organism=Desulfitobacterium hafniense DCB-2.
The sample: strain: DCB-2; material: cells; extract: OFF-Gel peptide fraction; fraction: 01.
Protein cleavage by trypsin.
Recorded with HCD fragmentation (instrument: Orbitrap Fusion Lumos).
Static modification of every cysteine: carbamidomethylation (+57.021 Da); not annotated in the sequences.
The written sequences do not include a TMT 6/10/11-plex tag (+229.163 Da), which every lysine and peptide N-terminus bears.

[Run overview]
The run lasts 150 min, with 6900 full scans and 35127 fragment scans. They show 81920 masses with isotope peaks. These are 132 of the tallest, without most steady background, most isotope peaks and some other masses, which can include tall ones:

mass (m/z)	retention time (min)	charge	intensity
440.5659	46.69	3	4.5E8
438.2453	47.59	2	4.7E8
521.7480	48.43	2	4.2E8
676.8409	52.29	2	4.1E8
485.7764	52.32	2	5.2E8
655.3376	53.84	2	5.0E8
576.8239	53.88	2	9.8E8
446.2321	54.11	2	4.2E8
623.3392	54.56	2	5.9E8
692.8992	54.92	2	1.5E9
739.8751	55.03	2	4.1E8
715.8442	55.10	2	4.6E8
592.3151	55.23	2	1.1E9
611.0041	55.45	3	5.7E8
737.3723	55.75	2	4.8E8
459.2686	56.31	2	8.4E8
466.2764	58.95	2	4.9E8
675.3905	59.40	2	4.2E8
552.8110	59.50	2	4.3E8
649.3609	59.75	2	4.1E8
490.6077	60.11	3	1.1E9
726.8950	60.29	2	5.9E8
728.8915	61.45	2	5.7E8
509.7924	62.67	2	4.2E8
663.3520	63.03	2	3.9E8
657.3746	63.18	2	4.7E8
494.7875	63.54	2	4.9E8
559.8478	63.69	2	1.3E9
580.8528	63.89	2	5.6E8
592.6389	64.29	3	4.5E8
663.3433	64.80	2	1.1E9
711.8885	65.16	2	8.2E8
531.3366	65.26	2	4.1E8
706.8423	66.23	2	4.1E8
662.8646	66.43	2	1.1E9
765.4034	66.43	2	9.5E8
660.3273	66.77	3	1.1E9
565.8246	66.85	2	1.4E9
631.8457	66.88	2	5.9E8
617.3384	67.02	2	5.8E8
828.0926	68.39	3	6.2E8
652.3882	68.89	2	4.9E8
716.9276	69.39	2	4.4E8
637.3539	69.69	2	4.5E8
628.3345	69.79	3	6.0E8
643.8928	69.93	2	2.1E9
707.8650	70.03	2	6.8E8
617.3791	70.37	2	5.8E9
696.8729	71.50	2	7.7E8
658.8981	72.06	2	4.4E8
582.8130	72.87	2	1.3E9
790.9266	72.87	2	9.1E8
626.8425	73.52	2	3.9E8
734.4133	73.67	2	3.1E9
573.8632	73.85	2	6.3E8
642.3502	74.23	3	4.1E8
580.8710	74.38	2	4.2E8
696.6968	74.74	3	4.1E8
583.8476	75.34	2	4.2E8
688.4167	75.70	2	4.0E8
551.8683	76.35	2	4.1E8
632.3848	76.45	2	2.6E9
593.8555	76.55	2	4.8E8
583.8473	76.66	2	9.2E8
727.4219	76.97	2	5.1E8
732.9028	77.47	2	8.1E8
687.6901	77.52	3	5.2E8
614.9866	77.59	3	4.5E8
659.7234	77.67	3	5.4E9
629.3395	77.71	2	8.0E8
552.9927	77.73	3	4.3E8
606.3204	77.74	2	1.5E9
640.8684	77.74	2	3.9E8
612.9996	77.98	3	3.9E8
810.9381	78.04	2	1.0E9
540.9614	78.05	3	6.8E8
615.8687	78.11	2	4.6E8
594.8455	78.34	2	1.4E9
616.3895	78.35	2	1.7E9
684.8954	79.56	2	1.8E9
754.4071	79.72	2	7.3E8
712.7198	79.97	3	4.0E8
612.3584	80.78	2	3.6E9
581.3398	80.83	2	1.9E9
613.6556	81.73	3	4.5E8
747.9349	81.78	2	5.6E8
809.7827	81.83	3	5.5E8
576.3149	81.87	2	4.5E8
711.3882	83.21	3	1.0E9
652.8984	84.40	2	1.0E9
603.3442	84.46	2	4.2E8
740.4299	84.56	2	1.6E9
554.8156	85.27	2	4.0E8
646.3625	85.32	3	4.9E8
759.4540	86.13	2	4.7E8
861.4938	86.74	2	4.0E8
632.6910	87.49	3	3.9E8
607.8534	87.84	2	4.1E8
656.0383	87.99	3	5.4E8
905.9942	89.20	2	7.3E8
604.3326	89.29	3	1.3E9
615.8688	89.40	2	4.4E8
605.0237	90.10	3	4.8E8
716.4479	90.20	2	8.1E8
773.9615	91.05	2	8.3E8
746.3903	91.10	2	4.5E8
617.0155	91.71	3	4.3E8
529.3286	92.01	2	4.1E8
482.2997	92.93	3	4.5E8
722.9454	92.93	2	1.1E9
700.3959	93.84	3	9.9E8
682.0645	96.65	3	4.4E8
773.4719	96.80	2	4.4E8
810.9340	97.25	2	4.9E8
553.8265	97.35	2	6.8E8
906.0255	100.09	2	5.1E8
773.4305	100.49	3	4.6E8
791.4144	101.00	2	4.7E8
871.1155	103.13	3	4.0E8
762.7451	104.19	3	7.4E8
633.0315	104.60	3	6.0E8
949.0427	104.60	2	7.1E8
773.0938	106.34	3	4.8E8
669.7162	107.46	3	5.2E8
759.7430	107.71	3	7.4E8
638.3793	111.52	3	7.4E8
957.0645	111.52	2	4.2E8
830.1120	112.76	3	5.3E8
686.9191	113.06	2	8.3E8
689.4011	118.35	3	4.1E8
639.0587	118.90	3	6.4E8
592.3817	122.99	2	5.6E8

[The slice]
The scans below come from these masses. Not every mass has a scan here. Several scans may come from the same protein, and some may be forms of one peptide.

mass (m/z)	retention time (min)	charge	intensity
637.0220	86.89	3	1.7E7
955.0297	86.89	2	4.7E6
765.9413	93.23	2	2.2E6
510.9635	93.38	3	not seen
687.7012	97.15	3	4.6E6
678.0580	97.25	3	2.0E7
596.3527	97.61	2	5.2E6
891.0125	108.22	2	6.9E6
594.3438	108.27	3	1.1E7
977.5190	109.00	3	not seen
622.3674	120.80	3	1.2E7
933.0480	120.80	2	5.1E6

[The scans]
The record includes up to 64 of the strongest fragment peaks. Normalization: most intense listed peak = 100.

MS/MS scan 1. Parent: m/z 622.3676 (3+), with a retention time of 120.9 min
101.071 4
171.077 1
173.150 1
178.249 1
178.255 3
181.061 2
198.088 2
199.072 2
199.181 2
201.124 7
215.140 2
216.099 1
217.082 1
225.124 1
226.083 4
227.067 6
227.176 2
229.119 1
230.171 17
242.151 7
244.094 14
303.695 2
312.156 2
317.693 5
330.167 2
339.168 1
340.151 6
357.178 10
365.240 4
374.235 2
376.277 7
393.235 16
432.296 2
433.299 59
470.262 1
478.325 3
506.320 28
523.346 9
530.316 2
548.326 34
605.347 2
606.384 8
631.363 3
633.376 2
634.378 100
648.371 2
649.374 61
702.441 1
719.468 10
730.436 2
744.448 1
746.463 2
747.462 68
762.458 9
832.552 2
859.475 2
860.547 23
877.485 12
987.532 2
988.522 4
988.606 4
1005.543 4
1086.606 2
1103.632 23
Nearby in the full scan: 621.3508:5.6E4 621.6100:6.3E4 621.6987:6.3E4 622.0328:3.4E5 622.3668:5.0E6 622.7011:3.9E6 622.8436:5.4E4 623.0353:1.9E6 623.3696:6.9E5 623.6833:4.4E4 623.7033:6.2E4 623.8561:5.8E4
Call: YLQILQDITDGK, 0.99
Assignments: b3 (634.378), b4 (747.462), y4 (649.374), y2 (433.299), y3 (548.326), b2 (506.320), b7 (1103.632), b5 (860.547), cleaved tag (230.171), b1 (393.235), int(QD) (244.094), y6 (877.485), a4 (719.468), int(LQD) (357.178), y5 (762.458), a3 (606.384), y1 (376.277), int(DI-CO) (201.124), int(LQ) (242.151), immonium Q (101.071), y7 (1005.543), b6 (988.606), y7-NH3 (988.522), a1 (365.240), y4-H2O (631.363), a2 (478.325), b4-NH3 (730.436), y3-H2O (530.316), b7-NH3 (1086.606), a5 (832.552), int(IL-CO) (199.181), int(TD-H2O) (199.072), int(IT) (215.140), int(DIT) (330.167), int(IL) (227.176), y6-H2O (859.475), y7-H2O (987.532), int(DIT-H2O) (312.156), int(QD-CO) (216.099), int(DI) (229.119), int(TD) (217.082), y5-H2O (744.448), int(ILQD) (470.262)

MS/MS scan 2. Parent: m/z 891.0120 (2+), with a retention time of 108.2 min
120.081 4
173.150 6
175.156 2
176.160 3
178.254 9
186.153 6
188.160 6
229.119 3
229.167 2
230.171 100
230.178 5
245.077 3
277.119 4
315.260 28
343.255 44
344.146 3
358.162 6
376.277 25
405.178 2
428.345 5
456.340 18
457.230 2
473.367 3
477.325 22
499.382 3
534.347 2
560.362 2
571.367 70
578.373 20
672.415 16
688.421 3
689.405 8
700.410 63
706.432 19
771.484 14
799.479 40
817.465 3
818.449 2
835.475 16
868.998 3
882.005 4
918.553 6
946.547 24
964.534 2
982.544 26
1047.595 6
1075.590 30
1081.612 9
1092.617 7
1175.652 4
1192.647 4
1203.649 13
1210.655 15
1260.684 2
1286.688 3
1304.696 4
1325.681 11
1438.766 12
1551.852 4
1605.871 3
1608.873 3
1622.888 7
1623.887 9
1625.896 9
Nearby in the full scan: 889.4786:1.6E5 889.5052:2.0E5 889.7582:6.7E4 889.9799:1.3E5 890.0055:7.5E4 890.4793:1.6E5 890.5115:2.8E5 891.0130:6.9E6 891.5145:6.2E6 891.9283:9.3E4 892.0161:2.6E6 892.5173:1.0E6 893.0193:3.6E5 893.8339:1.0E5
Call: LLDEVFEQTTK, 0.99
Assignments: cleaved tag (230.171), b3 (571.367), b4 (700.410), b1 (343.255), b5 (799.479), b7 (1075.590), a1 (315.260), y6 (982.544), y1 (376.277), b6 (946.547), y2 (477.325), y3 (578.373), y4 (706.432), b2 (456.340), a4 (672.415), y5 (835.475), y8 (1210.655), a5 (771.484), b8 (1203.649), y10 (1438.766), y9 (1325.681), y7 (1081.612), y4-NH3 (689.405), a6 (918.553), a7 (1047.595), int(LDE) (358.162), a2 (428.345), immonium F (120.081), y8-H2O (1192.647), a8 (1175.652), b9 (1304.696), precursor-H2O++ (882.005), int(FE) (277.119), y4-H2O (688.421), int(DEV) (344.146), y5-H2O (817.465), int(LD) (229.119), int(DE) (245.077), b9-H2O (1286.688), y6-H2O (964.534), int(LDEV) (457.230), int(FEQ) (405.178), y3-H2O (560.362), y5-NH3 (818.449)

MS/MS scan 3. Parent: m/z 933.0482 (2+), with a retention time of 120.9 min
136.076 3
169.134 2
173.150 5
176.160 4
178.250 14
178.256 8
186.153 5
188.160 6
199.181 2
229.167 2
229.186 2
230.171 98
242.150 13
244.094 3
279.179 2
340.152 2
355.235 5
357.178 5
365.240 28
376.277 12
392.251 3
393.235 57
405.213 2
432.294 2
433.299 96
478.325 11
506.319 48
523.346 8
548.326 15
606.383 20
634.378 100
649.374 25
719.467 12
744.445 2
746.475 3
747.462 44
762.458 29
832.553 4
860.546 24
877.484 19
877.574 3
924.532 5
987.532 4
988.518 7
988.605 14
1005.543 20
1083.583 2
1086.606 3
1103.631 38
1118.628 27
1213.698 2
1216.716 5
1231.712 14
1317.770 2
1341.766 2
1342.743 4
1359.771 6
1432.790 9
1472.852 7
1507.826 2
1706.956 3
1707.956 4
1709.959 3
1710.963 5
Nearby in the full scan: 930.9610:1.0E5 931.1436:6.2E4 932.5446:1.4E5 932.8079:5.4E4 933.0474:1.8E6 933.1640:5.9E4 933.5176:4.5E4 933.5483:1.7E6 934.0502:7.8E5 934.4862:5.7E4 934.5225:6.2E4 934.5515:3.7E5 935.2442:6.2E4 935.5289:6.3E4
Same neutral mass as scan 1, at another charge and at about the same time. Shared peaks include that scan's b7, y1, y2, y3, y4, y5, y6 and y7.
Call: YLQILQDITDGK, 0.99
Assignments: b3 (634.378), cleaved tag (230.171), y2 (433.299), b1 (393.235), b2 (506.319), b4 (747.462), b7 (1103.631), y5 (762.458), a1 (365.240), y8 (1118.628), y4 (649.374), b5 (860.546), y7 (1005.543), a3 (606.383), y6 (877.484), y3 (548.326), b6 (988.605), y9 (1231.712), int(LQ) (242.150), y1 (376.277), a4 (719.467), a2 (478.325), b10 (1432.790), y7-NH3 (988.518), y11 (1472.852), y10 (1359.771), precursor-NH3++ (924.532), int(LQD) (357.178), b8 (1216.716), int(LQI) (355.235), a5 (832.553), y10-NH3 (1342.743), y7-H2O (987.532), int(QD) (244.094), b7-NH3 (1086.606), immonium Y (136.076), y5-H2O (744.445), y10-H2O (1341.766), b9 (1317.770), y9-H2O (1213.698)

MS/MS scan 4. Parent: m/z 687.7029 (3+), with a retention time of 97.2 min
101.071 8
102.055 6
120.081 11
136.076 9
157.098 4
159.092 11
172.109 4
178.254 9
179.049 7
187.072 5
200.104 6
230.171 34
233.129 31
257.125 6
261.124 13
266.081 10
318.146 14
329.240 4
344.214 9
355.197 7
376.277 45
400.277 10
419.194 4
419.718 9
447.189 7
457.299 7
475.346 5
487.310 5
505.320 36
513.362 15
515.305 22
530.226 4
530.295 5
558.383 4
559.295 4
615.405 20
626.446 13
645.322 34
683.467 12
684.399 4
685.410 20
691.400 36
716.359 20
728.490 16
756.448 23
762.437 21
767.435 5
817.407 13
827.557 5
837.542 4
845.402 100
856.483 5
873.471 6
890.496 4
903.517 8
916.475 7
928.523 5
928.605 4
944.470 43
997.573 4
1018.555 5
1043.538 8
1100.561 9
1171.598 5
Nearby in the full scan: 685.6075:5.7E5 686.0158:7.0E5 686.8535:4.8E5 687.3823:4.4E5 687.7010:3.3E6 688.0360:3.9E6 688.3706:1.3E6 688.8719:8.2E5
Call: NWDAEVVGAQAWEK, 0.99
Assignments: b5 (845.402), y1 (376.277), b6 (944.470), y2 (505.320), y3 (691.400), cleaved tag (230.171), b3 (645.322), y4 (762.437), b4 (716.359), a5 (817.407), immonium W (159.092), b8 (1100.561), b1 (344.214), immonium Q (101.071), b7 (1043.538), a6 (916.475), int(GAQ) (257.125), int(AQ) (200.104), immonium E (102.055), y5-NH3 (873.471), y2-H2O (487.310), b2 (530.295), b9 (1171.598), y7 (1018.555), int(DA) (187.072), y5 (890.496), int(AQ-CO) (172.109), int(VG) (157.098)

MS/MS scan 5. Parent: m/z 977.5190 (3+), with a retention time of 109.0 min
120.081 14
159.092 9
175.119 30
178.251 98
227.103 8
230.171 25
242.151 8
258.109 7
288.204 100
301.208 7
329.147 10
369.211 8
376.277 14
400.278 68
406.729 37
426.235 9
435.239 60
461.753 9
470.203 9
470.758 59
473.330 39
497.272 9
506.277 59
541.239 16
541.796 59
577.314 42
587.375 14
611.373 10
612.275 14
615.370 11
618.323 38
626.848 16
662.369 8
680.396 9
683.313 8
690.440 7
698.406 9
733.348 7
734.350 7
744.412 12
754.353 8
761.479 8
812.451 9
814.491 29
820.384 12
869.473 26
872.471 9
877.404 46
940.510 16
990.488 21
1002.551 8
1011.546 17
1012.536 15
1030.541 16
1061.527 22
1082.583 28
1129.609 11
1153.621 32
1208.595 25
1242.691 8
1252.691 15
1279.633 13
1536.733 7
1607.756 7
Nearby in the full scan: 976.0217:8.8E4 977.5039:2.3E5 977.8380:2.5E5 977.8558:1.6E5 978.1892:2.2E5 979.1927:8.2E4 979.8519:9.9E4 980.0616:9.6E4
Call: NGTLEQGTVLFWDEPEANINPK, 0.90
Assignments: y2 (473.330), cleaved tag (230.171), b8 (1030.541), b8-H2O (1012.536), y3 (587.375), immonium F (120.081), y1 (376.277), b5 (744.412), b4 (615.370), b9 (1129.609), b6 (872.471), immonium W (159.092), a8 (1002.551), b10 (1242.691)

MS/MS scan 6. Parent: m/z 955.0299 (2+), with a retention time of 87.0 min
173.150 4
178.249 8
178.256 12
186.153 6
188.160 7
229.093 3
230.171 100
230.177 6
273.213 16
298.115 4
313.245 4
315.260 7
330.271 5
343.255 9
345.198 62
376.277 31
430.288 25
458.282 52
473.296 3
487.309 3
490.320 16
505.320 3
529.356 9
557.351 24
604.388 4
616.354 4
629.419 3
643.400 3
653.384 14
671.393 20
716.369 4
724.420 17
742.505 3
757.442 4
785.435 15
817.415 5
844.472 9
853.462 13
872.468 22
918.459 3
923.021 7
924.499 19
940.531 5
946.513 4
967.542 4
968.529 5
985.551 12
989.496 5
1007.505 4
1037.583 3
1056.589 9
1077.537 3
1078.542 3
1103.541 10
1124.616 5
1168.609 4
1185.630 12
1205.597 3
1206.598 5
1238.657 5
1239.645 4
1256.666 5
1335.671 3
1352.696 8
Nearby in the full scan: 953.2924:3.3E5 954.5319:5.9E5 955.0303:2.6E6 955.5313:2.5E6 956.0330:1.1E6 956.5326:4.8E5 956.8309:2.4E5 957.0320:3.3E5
Call: DLVNNSIAEAYNK, 0.99
Assignments: cleaved tag (230.171), b1 (345.198), b2 (458.282), y1 (376.277), a2 (430.288), b3 (557.351), b6 (872.468), b4 (671.393), y6 (924.499), y4 (724.420), y2 (490.320), b5 (785.435), y3 (653.384), y5 (853.462), b7 (985.551), b9 (1185.630), a6 (844.472), b8 (1056.589), a3 (529.356), y10 (1352.696), y8 (1124.616), y9 (1238.657), b10 (1256.666), b7-NH3 (968.529), a5 (757.442), b9-NH3 (1168.609), b7-H2O (967.542), precursor-NH3++ (946.513), b10-NH3 (1239.645), a4 (643.400), y7 (1037.583), y2-NH3 (473.296), y10-NH3 (1335.671), int(NN) (229.093)

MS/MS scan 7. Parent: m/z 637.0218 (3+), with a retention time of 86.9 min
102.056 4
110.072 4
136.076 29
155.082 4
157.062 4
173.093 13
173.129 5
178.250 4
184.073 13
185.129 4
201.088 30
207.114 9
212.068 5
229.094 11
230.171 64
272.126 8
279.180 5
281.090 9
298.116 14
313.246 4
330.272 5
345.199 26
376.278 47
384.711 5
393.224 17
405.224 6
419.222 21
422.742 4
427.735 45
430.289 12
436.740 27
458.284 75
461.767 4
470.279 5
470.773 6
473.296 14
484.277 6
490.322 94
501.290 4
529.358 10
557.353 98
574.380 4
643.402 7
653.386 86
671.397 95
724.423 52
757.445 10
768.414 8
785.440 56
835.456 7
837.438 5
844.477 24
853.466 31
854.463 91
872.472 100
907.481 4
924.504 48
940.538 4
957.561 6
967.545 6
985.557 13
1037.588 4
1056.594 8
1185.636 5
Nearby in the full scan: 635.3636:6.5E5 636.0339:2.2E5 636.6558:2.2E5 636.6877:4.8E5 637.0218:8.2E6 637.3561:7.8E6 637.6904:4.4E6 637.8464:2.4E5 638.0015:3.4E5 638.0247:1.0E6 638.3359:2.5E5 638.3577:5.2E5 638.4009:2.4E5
Same neutral mass as scan 6, at another charge and at about the same time. The peaks in common include scan 6's b9, y1, y2, y3, y4, y5, y6 and y7.
Call: DLVNNSIAEAYNK, 0.99
Assignments: b6 (872.472), b3 (557.353), b4 (671.397), y2 (490.322), b6-H2O (854.463), y3 (653.386), b2 (458.284), cleaved tag (230.171), b5 (785.440), y4 (724.423), y6 (924.504), y1 (376.278), y5 (853.466), int(AE) (201.088), immonium Y (136.076), b1 (345.199), a6 (844.477), y2-NH3 (473.296), b7 (985.557), int(AE-CO) (173.093), a2 (430.289), int(NN) (229.094), a3 (529.358), a5 (757.445), int(AEA) (272.126), b8 (1056.594), b5-NH3 (768.414), y5-H2O (835.456), a4 (643.402), a7 (957.561), b7-H2O (967.545), b9 (1185.636), y7 (1037.588), int(IA) (185.129), immonium E (102.056), y6-NH3 (907.481)

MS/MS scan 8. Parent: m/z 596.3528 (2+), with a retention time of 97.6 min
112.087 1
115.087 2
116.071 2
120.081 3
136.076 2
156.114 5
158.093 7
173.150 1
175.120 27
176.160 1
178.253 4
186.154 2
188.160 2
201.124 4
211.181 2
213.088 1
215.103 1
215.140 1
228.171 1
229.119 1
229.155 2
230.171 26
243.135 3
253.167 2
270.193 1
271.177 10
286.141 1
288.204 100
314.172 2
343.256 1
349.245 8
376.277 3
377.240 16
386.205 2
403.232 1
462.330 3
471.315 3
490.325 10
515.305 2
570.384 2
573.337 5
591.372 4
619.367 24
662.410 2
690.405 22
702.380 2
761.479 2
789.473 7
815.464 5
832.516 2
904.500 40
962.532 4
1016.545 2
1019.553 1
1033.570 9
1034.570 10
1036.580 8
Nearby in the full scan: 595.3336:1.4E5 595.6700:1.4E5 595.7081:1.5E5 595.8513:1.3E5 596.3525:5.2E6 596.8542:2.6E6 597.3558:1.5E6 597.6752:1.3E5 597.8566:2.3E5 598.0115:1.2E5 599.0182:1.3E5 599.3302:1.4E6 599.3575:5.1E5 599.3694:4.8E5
Call: FLEAVDLR, 0.99
Assignments: y2 (288.204), b6 (904.500), y1 (175.120), cleaved tag (230.171), b3 (619.367), b4 (690.405), b1 (377.240), b2 (490.325), y2-NH3 (271.177), a1 (349.245), y1-NH3 (158.093), b5 (789.473), y5 (573.337), y7 (815.464), int(DL-CO) (201.124), a3 (591.372), a2 (462.330), immonium F (120.081), int(LE) (243.135), int(LEA) (314.172), a4 (662.410), y6 (702.380), y3-NH3 (386.205), a5 (761.479), int(AVD) (286.141), y2-H2O (270.193), immonium R-NH3 (112.087), y3 (403.232), int(DL) (229.119), int(LE-CO) (215.140), int(VD) (215.103)

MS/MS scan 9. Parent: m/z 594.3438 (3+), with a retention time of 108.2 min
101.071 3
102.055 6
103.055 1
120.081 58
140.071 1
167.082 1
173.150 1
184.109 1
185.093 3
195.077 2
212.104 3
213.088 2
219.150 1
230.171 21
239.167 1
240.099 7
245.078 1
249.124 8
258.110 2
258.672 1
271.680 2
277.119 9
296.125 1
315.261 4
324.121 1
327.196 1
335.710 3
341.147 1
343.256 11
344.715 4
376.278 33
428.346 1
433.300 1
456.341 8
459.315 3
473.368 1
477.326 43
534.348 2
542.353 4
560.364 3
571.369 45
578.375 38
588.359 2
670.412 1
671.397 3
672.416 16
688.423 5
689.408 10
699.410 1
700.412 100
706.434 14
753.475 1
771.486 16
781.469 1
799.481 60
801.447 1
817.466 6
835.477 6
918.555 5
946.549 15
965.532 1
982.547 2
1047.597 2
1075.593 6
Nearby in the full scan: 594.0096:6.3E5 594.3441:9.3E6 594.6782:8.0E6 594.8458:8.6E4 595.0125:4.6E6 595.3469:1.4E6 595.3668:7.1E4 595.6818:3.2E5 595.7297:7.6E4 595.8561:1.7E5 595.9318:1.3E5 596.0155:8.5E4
Same neutral mass as scan 2, in a different charge state and at about the same time. Recurring here: scan 2's b6, b7, y1, y2, y3, y4, y5 and y6.
Call: LLDEVFEQTTK, 0.99
Assignments: b4 (700.412), b5 (799.481), immonium F (120.081), b3 (571.369), y2 (477.326), y3 (578.375), y1 (376.278), cleaved tag (230.171), a5 (771.486), a4 (672.416), b6 (946.549), y4 (706.434), b1 (343.256), y4-NH3 (689.408), int(FE) (277.119), b2 (456.341), int(FE-CO) (249.124), int(EQ-H2O) (240.099), immonium E (102.055), b7 (1075.593), y5 (835.477), y5-H2O (817.466), y4-H2O (688.423), a6 (918.555), y4-H2O++ (344.715), a1 (315.261), y2-H2O (459.315), y3-H2O (560.364), immonium Q (101.071), int(EQ) (258.110), y6 (982.547), a7 (1047.597), b5-H2O (781.469), y2++ (239.167), a2 (428.346), int(DE) (245.078)

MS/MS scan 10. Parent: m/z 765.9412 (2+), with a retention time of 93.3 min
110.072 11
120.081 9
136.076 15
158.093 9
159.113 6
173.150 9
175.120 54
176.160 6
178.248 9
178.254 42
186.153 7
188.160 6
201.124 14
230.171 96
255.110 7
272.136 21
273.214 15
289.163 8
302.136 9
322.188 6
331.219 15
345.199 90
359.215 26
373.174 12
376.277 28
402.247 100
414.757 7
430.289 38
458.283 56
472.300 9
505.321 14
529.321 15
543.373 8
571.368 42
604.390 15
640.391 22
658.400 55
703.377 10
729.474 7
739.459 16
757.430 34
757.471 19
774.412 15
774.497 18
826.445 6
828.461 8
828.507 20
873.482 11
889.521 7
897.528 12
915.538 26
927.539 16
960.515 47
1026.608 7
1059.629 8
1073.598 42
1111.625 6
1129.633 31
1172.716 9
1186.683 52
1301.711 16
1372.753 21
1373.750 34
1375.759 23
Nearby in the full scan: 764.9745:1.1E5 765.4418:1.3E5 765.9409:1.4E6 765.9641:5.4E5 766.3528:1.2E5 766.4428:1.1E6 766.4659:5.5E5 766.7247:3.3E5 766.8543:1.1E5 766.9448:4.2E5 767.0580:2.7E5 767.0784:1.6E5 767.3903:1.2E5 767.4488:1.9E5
Call: DIISVASVDINR, 0.99
Assignments: y3 (402.247), cleaved tag (230.171), b1 (345.199), b2 (458.283), b4 (658.400), y1 (175.120), y11 (1186.683), y9 (960.515), b3 (571.368), y10 (1073.598), a2 (430.289), precursor-NH3++ (757.430), b9 (1129.633), b7 (915.538), b4-H2O (640.391), y2-NH3 (272.136), b6 (828.507), b5 (757.471), b5-H2O (739.459), y7 (774.412), int(IS) (201.124), b7-H2O (897.528), int(ASVD) (373.174), y8 (873.482), y6 (703.377), int(SVD) (302.136), y1-NH3 (158.093), y2 (289.163), a3 (543.373), a5 (729.474), b9-H2O (1111.625)
Probably co-isolated: ELGLDAVVEK, charge 2, m/z 765.96; its peaks: y1 (376.277), b2 (472.300), y2 (505.321), b3 (529.321), y3 (604.390), y5 (774.497), y6 (889.521), b7 (927.539), b8 (1026.608), y8 (1059.629), y9 (1172.716)

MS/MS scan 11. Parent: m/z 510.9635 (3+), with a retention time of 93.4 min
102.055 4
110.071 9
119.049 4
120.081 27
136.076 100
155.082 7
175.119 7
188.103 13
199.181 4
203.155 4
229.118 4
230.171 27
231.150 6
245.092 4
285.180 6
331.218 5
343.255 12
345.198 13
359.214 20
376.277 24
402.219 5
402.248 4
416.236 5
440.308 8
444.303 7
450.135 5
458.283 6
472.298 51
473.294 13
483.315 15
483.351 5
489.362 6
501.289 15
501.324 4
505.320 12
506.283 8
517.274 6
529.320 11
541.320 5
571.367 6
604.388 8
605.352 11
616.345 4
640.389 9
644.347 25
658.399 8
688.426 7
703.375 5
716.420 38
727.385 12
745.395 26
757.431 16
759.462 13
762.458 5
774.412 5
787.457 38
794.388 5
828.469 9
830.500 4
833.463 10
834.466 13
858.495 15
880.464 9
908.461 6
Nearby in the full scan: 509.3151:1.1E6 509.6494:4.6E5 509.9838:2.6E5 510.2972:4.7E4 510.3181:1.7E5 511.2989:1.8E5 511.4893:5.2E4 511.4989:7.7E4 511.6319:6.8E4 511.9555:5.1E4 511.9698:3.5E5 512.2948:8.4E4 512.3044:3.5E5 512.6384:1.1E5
Same neutral mass as scan 10, at another charge and at about the same time. The peaks in common include that scan's b1, b2, b3, b4, y1, y3, y6 and y7.
Call: DIISVASVDINR, 0.90
Assignments: cleaved tag (230.171), b1 (345.198), b4-H2O (640.389), b4 (658.399), y1 (175.119), y4 (517.274), b2 (458.283), b3 (571.367), y7 (774.412), y6 (703.375), y5 (616.345), y3 (402.248)
Probably co-isolated: ELGLDAVVEK, charge 3, m/z 510.98; its peaks: y1 (376.277), b2 (472.298), y2 (505.320), b3 (529.320), y3 (604.388), b5 (757.431), b6 (828.469)

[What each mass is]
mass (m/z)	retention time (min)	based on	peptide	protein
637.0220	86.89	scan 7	DLVNNSIAEAYNK	AAA ATPase (B8FVS7)
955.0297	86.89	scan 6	DLVNNSIAEAYNK	AAA ATPase (B8FVS7)
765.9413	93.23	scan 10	DIISVASVDINR	AAA ATPase (B8FVS7)
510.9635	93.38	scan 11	DIISVASVDINR	AAA ATPase (B8FVS7)
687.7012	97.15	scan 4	NWDAEVVGAQAWEK	AAA ATPase (B8FVS7)
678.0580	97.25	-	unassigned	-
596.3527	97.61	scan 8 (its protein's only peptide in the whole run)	FLEAVDLR	SAM-dependent methyltransferase (B8FWE5) (rests on one peptide)
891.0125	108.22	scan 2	LLDEVFEQTTK	AAA ATPase (B8FVS7)
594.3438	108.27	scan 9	LLDEVFEQTTK	AAA ATPase (B8FVS7)
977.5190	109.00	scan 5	NGTLEQGTVLFWDEPEANINPK	AAA ATPase (B8FVS7)
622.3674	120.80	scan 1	YLQILQDITDGK	AAA ATPase (B8FVS7)
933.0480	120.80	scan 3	YLQILQDITDGK	AAA ATPase (B8FVS7)

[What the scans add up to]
- Scans 1, 2, 3, 4, 5, 6, 7, 9, 10 and 11: 6 peptides of AAA ATPase (Dhaf_0648, B8FVS7). These scans cover residues 108-121, 160-171, 181-192, 231-252 and 316-339 of its 340 residues.